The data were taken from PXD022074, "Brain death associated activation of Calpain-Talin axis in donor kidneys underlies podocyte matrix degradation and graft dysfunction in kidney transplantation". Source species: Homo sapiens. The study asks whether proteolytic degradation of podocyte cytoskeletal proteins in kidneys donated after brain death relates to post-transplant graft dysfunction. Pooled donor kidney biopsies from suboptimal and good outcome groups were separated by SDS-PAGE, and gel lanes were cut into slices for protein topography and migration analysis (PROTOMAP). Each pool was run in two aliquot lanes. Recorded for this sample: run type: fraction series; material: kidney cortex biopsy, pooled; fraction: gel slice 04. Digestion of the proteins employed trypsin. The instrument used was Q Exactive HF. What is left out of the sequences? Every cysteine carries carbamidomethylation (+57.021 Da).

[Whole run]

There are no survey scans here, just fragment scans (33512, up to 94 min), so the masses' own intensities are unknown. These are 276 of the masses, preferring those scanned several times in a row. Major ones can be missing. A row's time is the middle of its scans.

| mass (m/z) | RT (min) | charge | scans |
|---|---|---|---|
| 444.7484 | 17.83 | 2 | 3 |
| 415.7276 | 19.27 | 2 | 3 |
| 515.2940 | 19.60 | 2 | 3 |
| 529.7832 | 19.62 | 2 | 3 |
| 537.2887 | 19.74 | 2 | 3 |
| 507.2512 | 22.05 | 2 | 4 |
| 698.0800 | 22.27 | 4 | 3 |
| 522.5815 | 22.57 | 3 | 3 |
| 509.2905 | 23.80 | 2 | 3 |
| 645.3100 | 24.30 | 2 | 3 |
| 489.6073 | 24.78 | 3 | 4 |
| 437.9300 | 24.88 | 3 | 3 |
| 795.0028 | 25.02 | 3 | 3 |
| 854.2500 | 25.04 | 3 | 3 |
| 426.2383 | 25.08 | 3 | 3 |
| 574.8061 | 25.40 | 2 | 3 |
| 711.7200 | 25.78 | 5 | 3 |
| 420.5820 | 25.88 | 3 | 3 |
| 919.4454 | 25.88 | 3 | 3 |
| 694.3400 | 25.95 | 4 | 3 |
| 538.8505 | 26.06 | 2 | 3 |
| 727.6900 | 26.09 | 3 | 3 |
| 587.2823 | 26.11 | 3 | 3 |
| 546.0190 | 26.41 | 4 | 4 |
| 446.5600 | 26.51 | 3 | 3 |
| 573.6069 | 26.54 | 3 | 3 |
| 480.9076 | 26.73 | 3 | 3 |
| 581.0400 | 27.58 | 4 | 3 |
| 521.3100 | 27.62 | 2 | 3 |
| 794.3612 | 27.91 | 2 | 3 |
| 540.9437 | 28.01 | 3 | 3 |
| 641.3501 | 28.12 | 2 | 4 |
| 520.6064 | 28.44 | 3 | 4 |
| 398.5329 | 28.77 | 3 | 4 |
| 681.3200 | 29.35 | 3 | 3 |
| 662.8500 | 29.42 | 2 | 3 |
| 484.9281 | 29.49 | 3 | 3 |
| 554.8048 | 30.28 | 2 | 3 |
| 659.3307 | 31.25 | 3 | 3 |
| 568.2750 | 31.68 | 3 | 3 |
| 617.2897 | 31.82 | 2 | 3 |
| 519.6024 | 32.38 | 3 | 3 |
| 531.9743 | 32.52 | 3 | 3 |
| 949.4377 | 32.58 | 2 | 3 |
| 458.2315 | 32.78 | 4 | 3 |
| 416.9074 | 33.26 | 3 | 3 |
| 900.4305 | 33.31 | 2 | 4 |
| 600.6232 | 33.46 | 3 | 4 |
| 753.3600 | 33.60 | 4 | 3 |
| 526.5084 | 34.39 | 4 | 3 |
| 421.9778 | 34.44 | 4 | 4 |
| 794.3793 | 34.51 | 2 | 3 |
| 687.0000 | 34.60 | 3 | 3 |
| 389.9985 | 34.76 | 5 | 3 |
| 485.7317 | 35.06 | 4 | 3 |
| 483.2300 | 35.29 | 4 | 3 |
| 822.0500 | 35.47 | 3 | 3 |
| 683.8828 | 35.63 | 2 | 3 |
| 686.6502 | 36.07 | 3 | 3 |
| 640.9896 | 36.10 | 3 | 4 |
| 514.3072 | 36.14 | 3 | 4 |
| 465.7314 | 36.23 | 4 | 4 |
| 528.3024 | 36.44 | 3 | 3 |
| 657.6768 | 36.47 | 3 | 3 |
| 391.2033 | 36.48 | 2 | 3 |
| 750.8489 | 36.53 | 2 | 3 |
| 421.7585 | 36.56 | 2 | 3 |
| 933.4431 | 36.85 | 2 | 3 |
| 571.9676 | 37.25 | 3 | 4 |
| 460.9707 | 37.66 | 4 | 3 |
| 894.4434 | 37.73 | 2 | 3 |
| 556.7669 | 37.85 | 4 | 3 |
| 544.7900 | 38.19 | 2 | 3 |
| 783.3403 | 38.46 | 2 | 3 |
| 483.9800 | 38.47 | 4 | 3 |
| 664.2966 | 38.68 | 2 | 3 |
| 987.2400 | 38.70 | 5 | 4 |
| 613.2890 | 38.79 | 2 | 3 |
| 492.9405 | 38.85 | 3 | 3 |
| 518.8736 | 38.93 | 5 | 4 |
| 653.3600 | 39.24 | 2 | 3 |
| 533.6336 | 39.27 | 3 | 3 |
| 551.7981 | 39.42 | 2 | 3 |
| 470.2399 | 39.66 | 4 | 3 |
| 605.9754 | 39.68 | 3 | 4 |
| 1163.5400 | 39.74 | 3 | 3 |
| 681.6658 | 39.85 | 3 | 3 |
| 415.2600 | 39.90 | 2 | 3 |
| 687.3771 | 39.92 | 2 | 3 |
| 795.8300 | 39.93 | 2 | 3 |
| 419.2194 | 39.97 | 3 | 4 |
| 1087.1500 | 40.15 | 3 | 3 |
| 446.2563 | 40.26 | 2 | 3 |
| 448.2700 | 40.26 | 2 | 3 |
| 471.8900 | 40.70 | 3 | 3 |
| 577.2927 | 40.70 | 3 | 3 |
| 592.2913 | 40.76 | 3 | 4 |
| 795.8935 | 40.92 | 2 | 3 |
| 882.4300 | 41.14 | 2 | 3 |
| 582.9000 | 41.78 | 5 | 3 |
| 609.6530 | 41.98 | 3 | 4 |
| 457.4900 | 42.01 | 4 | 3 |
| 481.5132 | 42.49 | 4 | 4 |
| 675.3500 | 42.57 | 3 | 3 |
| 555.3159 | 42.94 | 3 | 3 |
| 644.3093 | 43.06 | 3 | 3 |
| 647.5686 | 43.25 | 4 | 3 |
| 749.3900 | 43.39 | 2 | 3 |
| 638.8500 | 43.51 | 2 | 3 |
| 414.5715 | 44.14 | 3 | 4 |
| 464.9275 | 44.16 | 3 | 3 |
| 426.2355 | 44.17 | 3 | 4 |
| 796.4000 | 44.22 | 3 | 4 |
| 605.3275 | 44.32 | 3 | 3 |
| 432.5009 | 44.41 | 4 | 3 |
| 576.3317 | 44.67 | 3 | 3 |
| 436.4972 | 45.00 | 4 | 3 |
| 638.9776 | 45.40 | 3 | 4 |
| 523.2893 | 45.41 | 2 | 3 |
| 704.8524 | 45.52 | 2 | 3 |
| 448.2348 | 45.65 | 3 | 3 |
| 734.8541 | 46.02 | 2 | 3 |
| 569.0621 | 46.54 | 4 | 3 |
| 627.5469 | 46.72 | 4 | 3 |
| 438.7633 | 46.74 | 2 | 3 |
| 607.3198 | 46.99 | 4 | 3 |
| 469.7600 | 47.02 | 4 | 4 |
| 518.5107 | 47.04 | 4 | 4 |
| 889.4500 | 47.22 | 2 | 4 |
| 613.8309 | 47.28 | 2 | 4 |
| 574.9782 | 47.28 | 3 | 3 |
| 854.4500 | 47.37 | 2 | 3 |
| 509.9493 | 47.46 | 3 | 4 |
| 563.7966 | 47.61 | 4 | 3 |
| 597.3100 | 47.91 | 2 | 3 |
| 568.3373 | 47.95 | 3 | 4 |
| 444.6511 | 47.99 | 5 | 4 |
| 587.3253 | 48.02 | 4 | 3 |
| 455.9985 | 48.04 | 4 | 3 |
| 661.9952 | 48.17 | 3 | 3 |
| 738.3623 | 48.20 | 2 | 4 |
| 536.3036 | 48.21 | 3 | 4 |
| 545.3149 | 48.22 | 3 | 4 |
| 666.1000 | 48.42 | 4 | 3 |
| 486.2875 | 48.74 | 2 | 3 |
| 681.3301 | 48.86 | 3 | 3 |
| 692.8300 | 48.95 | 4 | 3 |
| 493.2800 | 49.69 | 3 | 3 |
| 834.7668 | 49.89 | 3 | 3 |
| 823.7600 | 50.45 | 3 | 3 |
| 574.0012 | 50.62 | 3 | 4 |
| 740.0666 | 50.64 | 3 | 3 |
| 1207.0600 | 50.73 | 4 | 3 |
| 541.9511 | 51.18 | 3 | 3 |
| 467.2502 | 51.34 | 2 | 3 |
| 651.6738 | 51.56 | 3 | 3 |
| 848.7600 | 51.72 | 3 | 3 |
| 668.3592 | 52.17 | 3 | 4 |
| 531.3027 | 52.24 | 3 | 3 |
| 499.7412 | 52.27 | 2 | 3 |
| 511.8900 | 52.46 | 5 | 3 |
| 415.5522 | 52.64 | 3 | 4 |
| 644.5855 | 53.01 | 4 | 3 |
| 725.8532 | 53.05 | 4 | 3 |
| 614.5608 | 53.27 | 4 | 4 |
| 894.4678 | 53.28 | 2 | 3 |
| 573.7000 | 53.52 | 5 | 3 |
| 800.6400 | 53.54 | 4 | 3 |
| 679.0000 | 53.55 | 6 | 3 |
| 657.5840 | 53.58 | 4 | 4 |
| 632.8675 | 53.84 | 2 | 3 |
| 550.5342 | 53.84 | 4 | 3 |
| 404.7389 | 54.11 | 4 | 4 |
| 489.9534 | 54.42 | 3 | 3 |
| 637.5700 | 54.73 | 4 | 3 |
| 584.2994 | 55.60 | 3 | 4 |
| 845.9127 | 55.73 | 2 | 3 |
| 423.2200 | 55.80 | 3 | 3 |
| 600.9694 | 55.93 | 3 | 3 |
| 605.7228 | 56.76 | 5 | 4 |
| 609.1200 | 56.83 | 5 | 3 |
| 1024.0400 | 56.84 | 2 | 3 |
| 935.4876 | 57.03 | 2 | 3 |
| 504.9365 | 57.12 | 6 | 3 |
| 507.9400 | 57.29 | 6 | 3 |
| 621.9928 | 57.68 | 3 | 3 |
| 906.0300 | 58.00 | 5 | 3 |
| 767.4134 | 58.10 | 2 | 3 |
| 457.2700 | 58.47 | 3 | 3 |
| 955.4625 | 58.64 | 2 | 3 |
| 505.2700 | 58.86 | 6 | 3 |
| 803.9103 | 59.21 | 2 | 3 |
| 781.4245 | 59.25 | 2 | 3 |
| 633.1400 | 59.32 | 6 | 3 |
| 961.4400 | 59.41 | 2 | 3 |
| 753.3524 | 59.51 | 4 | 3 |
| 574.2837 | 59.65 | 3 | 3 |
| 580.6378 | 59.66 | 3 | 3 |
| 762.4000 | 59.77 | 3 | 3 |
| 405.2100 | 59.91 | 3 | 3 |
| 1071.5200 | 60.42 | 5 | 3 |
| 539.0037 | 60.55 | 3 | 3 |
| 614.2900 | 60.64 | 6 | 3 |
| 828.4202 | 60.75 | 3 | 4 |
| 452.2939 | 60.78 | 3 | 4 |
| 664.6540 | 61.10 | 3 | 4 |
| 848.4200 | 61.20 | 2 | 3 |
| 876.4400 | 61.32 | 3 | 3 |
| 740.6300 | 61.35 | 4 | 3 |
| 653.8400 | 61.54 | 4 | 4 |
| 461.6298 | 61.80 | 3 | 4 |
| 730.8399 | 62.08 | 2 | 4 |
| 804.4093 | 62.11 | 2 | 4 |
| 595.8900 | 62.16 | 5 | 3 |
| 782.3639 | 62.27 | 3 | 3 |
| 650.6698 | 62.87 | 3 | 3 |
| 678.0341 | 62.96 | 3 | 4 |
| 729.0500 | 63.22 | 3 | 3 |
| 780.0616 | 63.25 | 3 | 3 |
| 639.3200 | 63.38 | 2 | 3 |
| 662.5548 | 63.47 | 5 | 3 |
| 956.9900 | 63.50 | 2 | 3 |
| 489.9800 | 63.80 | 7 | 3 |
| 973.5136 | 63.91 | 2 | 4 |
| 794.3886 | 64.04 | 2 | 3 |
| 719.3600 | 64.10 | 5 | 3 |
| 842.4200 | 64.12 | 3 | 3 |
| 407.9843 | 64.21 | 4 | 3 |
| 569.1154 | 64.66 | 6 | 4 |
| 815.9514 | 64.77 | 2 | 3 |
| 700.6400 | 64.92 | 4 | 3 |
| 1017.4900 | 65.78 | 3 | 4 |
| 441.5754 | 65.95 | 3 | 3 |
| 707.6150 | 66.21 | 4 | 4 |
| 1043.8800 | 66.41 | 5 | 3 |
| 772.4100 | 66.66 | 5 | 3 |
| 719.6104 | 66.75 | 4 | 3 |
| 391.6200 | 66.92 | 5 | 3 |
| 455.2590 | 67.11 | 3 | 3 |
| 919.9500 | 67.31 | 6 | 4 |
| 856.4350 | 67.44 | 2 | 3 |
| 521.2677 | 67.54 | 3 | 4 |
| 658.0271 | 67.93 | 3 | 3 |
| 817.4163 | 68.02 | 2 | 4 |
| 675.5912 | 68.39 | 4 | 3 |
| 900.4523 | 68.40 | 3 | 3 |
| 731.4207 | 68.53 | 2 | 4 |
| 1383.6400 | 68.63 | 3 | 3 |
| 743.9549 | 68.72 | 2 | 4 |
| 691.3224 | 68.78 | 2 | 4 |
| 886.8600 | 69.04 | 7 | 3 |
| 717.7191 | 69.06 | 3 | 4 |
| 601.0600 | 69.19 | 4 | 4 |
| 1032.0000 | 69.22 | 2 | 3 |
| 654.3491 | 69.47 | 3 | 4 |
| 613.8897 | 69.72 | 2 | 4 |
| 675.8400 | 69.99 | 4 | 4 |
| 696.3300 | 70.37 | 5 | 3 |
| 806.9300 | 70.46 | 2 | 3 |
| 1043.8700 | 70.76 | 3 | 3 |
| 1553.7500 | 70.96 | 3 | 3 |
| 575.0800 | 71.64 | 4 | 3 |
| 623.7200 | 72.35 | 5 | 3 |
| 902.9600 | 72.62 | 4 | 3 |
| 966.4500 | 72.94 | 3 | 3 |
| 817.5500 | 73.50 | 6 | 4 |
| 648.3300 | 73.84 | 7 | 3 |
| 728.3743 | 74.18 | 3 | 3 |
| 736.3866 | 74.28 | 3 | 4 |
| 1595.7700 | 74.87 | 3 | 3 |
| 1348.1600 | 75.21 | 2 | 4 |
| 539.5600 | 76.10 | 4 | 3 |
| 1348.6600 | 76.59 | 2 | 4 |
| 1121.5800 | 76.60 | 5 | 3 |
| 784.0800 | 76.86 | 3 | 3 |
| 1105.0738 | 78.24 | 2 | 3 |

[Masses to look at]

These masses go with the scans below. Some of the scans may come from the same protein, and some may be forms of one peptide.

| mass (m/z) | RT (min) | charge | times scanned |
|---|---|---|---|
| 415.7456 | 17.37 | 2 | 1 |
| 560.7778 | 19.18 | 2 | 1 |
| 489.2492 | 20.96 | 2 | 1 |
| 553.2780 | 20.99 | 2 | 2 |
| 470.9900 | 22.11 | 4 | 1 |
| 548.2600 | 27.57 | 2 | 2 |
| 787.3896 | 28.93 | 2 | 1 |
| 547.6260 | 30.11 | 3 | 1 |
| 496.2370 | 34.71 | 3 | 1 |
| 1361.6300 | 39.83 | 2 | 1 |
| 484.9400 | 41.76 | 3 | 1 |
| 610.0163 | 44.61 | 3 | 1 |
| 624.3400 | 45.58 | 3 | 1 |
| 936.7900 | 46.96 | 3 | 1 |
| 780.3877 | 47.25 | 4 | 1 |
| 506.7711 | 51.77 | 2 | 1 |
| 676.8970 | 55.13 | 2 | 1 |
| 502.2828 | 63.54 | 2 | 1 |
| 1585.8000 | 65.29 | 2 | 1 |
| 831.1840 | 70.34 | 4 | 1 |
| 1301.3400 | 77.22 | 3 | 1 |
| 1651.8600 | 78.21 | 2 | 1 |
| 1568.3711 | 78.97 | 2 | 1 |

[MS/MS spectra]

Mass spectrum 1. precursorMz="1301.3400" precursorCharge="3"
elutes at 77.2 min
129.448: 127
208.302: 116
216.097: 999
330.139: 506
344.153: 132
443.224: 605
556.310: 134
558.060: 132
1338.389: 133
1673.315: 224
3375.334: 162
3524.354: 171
Leading candidate: NTNILPTEEEGYPLLSAEIEEIEDAQKQEAALLTK isolated at M+2 (tentative); NTNILPTEEEGYPLLSAEIEEIEDAQKQ(deam)EAALLTK isolated at M+1 (doubtful); NTNILPTEEEGYPLLSAEIEEIEDAQ(deam)KQEAALLTK isolated at M+1 (doubtful)
Either deamidation, or the instrument picked a heavier isotope.
From: Multiple PDZ domain protein (MPDZ, O75970), if the peptide is right
Peak identities under the best match: b2 216.097, b3 330.139, b4 443.224, b5 556.310

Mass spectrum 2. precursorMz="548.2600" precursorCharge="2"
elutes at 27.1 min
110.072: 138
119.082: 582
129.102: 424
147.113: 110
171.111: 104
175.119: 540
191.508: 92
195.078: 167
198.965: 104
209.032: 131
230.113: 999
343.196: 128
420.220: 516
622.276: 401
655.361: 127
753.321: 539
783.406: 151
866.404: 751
Leading candidate: TQLMSDGTSR (confident)
From: Alcohol dehydrogenase 6 (ADH6, P28332)
Peak identities: y1 175.119, b2 230.113, b3 343.196, y4 420.220, y6 622.276, y7 753.321, y8 866.404

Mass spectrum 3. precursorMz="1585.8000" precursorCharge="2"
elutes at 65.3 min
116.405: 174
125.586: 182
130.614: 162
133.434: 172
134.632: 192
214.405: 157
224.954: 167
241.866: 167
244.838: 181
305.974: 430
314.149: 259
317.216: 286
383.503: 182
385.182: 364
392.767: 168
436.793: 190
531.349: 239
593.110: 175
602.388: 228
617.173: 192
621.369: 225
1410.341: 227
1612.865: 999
Leading candidate: ANQAIQMACQNLVDPGSSPSQVLSAATIVAK isolated at M+1 (doubtful); ANQAIQMACQN(deam)LVDPGSSPSQVLSAATIVAK (doubtful)
Either deamidation, or the instrument picked a heavier isotope.
From: Talin-2 (TLN2, Q9Y4G6), if the peptide is right
Peak identities under the best match: b3 314.149, y3 317.216, b4 385.182, y5 531.349, y6 602.388, y17 1612.865

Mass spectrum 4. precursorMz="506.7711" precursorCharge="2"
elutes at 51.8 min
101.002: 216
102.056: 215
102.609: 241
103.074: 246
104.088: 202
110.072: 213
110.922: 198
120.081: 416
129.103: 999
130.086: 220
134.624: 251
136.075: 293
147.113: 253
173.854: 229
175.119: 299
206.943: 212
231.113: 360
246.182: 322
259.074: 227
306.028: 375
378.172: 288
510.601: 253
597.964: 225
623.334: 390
Leading candidate: unassigned

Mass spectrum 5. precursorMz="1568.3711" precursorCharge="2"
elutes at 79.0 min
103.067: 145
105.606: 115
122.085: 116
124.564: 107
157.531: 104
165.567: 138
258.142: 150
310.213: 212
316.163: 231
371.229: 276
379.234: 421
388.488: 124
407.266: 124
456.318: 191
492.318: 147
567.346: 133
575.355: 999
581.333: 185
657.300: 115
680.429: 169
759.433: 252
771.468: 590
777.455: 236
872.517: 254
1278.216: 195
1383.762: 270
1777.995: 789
Leading candidate: unassigned

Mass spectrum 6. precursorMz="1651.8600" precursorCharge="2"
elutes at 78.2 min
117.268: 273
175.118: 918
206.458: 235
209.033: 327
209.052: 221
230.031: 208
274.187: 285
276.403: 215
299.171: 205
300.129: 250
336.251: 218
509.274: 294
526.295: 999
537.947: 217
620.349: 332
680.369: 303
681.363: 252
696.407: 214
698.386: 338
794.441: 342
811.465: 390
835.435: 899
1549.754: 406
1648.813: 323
Leading candidate: LINNAITALLSQEGDVVASNAELESQFQAVR isolated at M+2 (fairly confident)
From: DnaJ homolog subfamily C member 13 (DNAJC13, O75165)
Peak identities: y1 175.118, y2 274.187, NAI internal 299.171, NNA internal 300.129, b5-NH3 509.274, b5 526.295, y5 620.349, b8-NH3 794.441, b8 811.465, y7 835.435, y14 1549.754, y15 1648.813

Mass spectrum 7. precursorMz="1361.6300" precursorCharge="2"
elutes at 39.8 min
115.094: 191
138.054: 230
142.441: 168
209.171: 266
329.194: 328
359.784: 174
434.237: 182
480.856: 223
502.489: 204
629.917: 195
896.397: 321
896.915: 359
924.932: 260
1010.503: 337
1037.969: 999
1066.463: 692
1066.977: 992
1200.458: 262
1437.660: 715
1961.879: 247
Leading candidate: no reliable match

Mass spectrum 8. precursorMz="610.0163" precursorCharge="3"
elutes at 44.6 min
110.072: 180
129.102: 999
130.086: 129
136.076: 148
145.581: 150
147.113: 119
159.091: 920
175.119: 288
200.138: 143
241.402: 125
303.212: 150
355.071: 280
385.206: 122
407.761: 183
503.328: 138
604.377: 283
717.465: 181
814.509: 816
Leading candidate: TKEVLQEWPLTTVKR (fairly confident)
From: Talin-2 (TLN2, Q9Y4G6)
Peak identities: W immonium 159.091, y1 175.119, y2 303.212, y7++ 407.761, y4 503.328, y5 604.377, y6 717.465, y7 814.509

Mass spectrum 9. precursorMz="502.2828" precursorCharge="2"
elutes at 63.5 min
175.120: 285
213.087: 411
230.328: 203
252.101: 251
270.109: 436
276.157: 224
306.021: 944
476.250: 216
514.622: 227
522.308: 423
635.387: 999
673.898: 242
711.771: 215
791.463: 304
Leading candidate: DPGVLSFLR (confident)
From: Telomerase protein component 1 (TEP1, Q99973)
Peak identities: y1 175.120, b2 213.087, b3-H2O 252.101, b3 270.109, y4 522.308, y5 635.387, y7 791.463

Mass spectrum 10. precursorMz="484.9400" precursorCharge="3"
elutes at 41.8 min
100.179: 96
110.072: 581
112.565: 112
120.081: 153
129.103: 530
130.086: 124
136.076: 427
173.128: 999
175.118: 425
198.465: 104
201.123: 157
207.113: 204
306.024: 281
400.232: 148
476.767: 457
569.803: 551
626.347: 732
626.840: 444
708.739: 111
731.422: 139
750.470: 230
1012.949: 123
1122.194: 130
Leading candidate: SLLGEGPLERPGAR isolated at M+1 (fairly confident)
From: Telomerase protein component 1 (TEP1, Q99973)
Peak identities: a2 173.128, y1 175.118, b2 201.123, y4 400.232, y9++ 476.767, y11++ 569.803, y12++ 626.347

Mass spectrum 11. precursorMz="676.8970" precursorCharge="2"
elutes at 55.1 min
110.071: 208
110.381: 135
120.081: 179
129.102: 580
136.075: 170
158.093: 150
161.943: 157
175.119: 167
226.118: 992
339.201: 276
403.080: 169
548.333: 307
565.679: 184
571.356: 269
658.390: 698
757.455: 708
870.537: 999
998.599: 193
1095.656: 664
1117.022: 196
Leading candidate: GSLPQLVSPIVSR (confident)
From: Multiple PDZ domain protein (MPDZ, O75970)
Peak identities: y1-NH3 158.093, y1 175.119, PQ internal 226.118, LPQ internal 339.201, y10++ 548.333, y5 571.356, y6 658.390, y7 757.455, y8 870.537, y9 998.599, y10 1095.656

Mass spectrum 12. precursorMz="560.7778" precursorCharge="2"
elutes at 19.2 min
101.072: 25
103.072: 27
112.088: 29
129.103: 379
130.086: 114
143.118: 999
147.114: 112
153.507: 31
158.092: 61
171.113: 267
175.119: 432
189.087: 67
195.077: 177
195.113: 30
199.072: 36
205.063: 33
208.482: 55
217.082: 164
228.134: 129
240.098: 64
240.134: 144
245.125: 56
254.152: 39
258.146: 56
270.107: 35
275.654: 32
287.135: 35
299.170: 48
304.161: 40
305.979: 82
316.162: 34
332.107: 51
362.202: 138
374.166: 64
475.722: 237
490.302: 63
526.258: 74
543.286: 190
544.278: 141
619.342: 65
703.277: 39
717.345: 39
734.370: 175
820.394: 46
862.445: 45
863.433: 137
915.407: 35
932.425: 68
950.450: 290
Leading candidate: GLSEDEKNTK (confident)
From: E3 ubiquitin-protein ligase HECTD1 (HECTD1, Q9ULT8)
Peak identities: y1-H2O 129.103, y1-NH3 130.086, a2 143.118, y1 147.114, b2 171.113, SE-CO internal 189.087, SE-H2O internal 199.072, SE internal 217.082, b3-H2O 240.134, b3 258.146, SED internal 332.107, y3 362.202, y8++ 475.722, y4 490.302, y5 619.342, y6-NH3 717.345, y6 734.370, y8-H2O 932.425, y8 950.450

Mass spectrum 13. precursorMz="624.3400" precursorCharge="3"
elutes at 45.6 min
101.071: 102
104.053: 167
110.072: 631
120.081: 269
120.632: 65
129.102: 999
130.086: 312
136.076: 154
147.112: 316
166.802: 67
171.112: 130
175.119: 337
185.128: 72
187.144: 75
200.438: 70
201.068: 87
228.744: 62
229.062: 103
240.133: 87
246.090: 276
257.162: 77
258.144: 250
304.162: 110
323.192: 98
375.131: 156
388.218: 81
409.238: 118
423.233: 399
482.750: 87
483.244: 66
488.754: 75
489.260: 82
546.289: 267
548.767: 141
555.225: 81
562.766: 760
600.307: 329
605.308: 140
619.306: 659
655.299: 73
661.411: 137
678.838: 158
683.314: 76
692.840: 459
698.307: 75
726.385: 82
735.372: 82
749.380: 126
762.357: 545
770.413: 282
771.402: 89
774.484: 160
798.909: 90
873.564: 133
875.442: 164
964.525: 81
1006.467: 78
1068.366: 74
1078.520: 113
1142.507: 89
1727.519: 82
Leading candidate: TRVQDLGHGCIFLVQK (confident)
From: Talin-2 (TLN2, Q9Y4G6)
Peak identities: Q immonium 101.071, H immonium 110.072, F immonium 120.081, y1-H2O 129.102, y1-NH3 130.086, y1 147.112, LG internal 171.112, y2-H2O 257.162, y2-NH3 258.144, b9++ 482.750, b10++ 562.766, b5 600.307, b11++ 619.306, b12++ 692.840, b13++ 749.380, b7 770.413, b14++ 798.909, y8 964.525

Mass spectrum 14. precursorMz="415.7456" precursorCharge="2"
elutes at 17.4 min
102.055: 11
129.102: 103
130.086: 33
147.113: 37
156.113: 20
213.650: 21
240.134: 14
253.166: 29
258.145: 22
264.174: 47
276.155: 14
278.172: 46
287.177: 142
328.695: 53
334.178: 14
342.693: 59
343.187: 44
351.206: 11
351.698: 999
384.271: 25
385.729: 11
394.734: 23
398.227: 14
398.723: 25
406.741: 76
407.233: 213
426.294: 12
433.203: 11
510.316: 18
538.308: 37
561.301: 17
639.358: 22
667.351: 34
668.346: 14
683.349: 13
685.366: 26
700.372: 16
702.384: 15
Leading candidate: KRGNVEK (leaning)
From: TRPM8 channel-associated factor 1 (TCAF1, Q9Y4C2), if the peptide is right
Peak identities: E immonium 102.055, y1-H2O 129.102, y1-NH3 130.086, y1 147.113, y2-H2O 258.145, y2 276.155, b5++ 278.172, b6-NH3++ 334.178, b6++ 342.693, y6-NH3++ 343.187, y6++ 351.698, precursor-H2O++ 406.741, precursor-NH3++ 407.233, b5-NH3 538.308, b6-NH3 667.351, y6-NH3 685.366, y6 702.384

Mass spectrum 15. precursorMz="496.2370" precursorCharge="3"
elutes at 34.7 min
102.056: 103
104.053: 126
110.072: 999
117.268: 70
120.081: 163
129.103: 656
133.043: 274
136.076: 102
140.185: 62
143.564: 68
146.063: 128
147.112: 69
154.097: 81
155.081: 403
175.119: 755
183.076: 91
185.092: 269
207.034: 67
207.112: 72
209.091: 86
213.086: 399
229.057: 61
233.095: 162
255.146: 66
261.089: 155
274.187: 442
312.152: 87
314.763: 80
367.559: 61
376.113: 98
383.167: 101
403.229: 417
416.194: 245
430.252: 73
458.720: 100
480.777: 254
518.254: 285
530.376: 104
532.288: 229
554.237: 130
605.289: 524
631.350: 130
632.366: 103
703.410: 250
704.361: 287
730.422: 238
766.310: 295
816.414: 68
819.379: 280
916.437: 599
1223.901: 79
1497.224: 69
Leading candidate: QASFHPDVSDEVR (confident)
From: Talin-2 (TLN2, Q9Y4G6)
Peak identities: E immonium 102.056, H immonium 110.072, F immonium 120.081, y1 175.119, b2-NH3 183.076, PD-CO internal 185.092, PD internal 213.086, y2 274.187, b7-H2O++ 383.167, y3 403.229, b4-H2O 416.194, y8++ 458.720, y4 518.254, b5-NH3 554.237, y5 605.289, y6 704.361, b7-NH3 766.310, y7 819.379, y8 916.437

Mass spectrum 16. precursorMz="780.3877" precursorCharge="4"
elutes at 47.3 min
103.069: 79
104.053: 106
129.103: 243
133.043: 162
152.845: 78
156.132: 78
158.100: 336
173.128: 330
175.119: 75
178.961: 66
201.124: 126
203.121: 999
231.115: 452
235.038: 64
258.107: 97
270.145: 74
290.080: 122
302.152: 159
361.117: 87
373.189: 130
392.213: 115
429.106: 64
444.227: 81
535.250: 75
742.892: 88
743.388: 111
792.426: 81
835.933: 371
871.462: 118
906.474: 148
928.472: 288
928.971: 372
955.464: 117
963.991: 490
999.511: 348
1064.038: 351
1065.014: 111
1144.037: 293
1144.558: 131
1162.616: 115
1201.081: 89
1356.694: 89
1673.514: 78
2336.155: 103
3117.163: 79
Leading candidate: MVAAATSSLCEAANASVQGHASEEKLISSAK (confident)
From: Talin-2 (TLN2, Q9Y4G6)
Peak identities: M immonium 104.053, y1-H2O 129.103, C(cam) immonium 133.043, y2-NH3 201.124, a2 203.121, b2 231.115, CE internal 290.080, b3 302.152, CEA internal 361.117, b4 373.189, y4 392.213, b5 444.227, y14++ 742.892, y14++ 13C 743.388, y15++ 792.426, y16++ 835.933, y17++ 871.462, y18++ 928.472, y18++ 13C 928.971, y19++ 963.991, y20++ 999.511, y21++ 1064.038, y22++ 1144.037, y11 1162.616, y13 1356.694

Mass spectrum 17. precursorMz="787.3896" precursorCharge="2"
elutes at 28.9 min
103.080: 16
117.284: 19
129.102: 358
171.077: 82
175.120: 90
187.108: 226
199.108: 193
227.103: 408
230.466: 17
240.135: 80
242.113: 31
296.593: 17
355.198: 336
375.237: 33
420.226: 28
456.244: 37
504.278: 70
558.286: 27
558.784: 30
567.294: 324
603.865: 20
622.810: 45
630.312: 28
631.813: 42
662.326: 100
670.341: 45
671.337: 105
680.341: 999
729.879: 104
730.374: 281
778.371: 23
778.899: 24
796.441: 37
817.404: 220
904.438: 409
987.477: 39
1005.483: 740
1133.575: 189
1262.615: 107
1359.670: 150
Leading candidate: DVPEKTSSPEESIR (confident)
From: Talin-2 (TLN2, Q9Y4G6)
Peak identities: y1 175.120, a2 187.108, PE-CO internal 199.108, PE internal 227.103, PEK internal 355.198, y3 375.237, PEKT internal 456.244, y4 504.278, y10-H2O++ 558.286, y10-NH3++ 558.784, y10++ 567.294, y11-H2O++ 622.810, PEKTSS internal 630.312, y11++ 631.813, b6 670.341, y12-H2O++ 671.337, y12++ 680.341, y13++ 729.879, y6 730.374, y7 817.404, y8 904.438, y9-H2O 987.477, y9 1005.483, y10 1133.575, y11 1262.615, y12 1359.670

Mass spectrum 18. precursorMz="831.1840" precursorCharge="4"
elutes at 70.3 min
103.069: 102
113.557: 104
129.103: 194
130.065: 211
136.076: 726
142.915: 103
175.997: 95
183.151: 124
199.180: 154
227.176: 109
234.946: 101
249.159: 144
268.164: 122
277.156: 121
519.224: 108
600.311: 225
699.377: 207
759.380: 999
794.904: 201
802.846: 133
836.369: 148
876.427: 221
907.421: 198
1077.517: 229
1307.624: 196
Leading candidate: VKWDAVPGASGYLILYAPLTEGLAGDEKEMK (fairly confident)
From: Collagen alpha-1(XIV) chain (COL14A1, Q05707)
Peak identities: y1-H2O 129.103, Y immonium 136.076, LI-CO internal 199.180, LI internal 227.176, YL-CO internal 249.159, AVP internal 268.164, YL internal 277.156, b5 600.311, b6 699.377, y14++ 759.380, y15++ 794.904, y7 836.369, y16++ 876.427, y8 907.421, y10 1077.517, y12 1307.624

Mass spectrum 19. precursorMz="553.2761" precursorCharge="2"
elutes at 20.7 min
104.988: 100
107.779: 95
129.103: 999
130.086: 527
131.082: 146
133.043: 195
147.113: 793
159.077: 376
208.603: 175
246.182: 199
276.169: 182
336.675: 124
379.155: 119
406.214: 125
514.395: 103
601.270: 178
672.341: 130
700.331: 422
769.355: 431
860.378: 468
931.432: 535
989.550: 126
Leading candidate: ASGNRDVCVK (confident)
From: DnaJ homolog subfamily C member 13 (DNAJC13, O75165)
Peak identities: y1-H2O 129.103, y1-NH3 130.086, a2 131.082, C(cam) immonium 133.043, y1 147.113, b2 159.077, y2 246.182, y3 406.214, b6 601.270, a7 672.341, b7 700.331, b8 860.378

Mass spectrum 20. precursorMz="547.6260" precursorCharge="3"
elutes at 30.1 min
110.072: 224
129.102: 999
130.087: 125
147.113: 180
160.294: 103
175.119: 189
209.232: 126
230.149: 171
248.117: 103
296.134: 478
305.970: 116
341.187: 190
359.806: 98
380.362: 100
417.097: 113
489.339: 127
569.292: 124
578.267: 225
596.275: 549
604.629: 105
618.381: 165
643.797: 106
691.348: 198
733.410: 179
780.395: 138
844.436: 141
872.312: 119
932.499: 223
Leading candidate: SAHVNSLAQDETKLK (confident)
From: Golgin subfamily A member 4 (GOLGA4, Q13439)
Peak identities: H immonium 110.072, y1-H2O 129.102, y1-NH3 130.087, y1 147.113, TK internal 230.149, b3 296.134, y4 489.339, b6-H2O 578.267, b6 596.275, y5 618.381, b13++ 691.348, y6 733.410, b8 780.395, y7-NH3 844.436, y8 932.499

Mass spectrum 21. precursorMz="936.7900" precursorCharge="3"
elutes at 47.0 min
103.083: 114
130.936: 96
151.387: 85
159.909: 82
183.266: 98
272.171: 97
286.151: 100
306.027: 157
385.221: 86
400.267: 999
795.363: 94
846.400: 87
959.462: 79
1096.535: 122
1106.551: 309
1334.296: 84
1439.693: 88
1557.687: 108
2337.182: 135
Leading candidate: ERVPEAQTGQASDYGLFLSDEDPRK (fairly confident)
From: Talin-2 (TLN2, Q9Y4G6)
Peak identities: b2 286.151, b3 385.221, y3 400.267, b15++ 795.363, y7 846.400, y8 959.462, b10 1096.535, y9 1106.551, y12 1439.693

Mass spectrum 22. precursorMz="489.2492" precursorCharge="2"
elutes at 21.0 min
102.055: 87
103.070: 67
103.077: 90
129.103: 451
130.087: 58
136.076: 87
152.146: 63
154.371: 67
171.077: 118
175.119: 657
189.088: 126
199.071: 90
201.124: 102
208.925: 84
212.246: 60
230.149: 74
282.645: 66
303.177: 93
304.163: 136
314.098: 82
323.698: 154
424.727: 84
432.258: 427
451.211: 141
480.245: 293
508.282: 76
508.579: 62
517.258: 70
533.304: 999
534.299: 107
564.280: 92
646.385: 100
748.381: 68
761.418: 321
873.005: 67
Leading candidate: ESDITKER (confident)
From: T-complex protein 1 subunit alpha (TCP1, P17987)
Peak identities: a1 102.055, y1 175.119, a2 189.088, b2-H2O 199.071, TK internal 230.149, y2 304.163, b3-H2O 314.098, y5++ 323.698, y7++ 424.727, y3 432.258, precursor-H2O++ 480.245, y4 533.304, y5 646.385, y6 761.418

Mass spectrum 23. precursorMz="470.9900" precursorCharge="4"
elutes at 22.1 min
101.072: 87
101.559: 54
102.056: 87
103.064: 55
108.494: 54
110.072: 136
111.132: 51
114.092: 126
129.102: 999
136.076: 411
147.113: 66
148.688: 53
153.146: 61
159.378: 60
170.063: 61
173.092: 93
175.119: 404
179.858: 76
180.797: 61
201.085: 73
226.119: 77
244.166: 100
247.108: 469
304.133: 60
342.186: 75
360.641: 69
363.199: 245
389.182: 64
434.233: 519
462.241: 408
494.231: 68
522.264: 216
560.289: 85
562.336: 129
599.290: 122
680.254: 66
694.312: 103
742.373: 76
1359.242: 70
Leading candidate: no confident match

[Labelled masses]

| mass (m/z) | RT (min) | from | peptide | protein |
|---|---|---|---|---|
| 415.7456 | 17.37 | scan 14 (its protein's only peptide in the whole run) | KRGNVEK (uncertain) | TCAF1, if the peptide is right (rests on one peptide) |
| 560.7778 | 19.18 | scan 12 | GLSEDEKNTK | HECTD1 |
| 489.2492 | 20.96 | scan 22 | ESDITKER | TCP1 |
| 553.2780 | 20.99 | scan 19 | ASGNRDVCVK | DNAJC13 |
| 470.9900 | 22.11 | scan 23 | unknown | - |
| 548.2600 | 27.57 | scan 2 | TQLMSDGTSR | ADH6 |
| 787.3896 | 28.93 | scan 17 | DVPEKTSSPEESIR | TLN2 |
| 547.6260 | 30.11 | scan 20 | SAHVNSLAQDETKLK | GOLGA4 |
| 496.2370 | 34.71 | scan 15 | QASFHPDVSDEVR | TLN2 |
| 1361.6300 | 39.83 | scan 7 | unknown | - |
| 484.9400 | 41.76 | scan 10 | SLLGEGPLERPGAR isolated at M+1 | TEP1 |
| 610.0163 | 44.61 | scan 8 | TKEVLQEWPLTTVKR | TLN2 |
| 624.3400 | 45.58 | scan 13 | TRVQDLGHGCIFLVQK | TLN2 |
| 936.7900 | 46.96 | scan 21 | ERVPEAQTGQASDYGLFLSDEDPRK | TLN2 |
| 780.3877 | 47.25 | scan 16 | MVAAATSSLCEAANASVQGHASEEKLISSAK | TLN2 |
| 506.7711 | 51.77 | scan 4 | unknown | - |
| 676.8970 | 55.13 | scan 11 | GSLPQLVSPIVSR | MPDZ |
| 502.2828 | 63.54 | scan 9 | DPGVLSFLR | TEP1 |
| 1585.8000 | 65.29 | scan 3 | ANQAIQMACQNLVDPGSSPSQVLSAATIVAK isolated at M+1 (only a guess) | TLN2, if the peptide is right |
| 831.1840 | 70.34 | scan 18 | VKWDAVPGASGYLILYAPLTEGLAGDEKEMK | COL14A1 |
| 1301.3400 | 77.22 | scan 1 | NTNILPTEEEGYPLLSAEIEEIEDAQKQEAALLTK isolated at M+2 (only a guess) | MPDZ, if the peptide is right |
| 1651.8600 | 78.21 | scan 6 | LINNAITALLSQEGDVVASNAELESQFQAVR isolated at M+2 | DNAJC13 |
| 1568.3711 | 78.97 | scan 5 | unknown | - |

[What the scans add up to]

- Scans 6 and 19: 2 peptides of DnaJ homolog subfamily C member 13 (DNAJC13, O75165). These scans cover residues 324-333 and 403-433 of its 2243 residues.
- Scans 8, 13, 15, 16, 17 and 21: 6 peptides of Talin-2 (TLN2, Q9Y4G6). These scans cover residues 36-60, 347-361, 1919-1934, 2165-2178, 2222-2234 and 2400-2430 of its 2542 residues. Scan 3 may belong here too.
- Scans 9 and 10: 2 peptides of Telomerase protein component 1 (TEP1, Q99973). These scans cover residues 1475-1488 and 2432-2440 of its 2627 residues.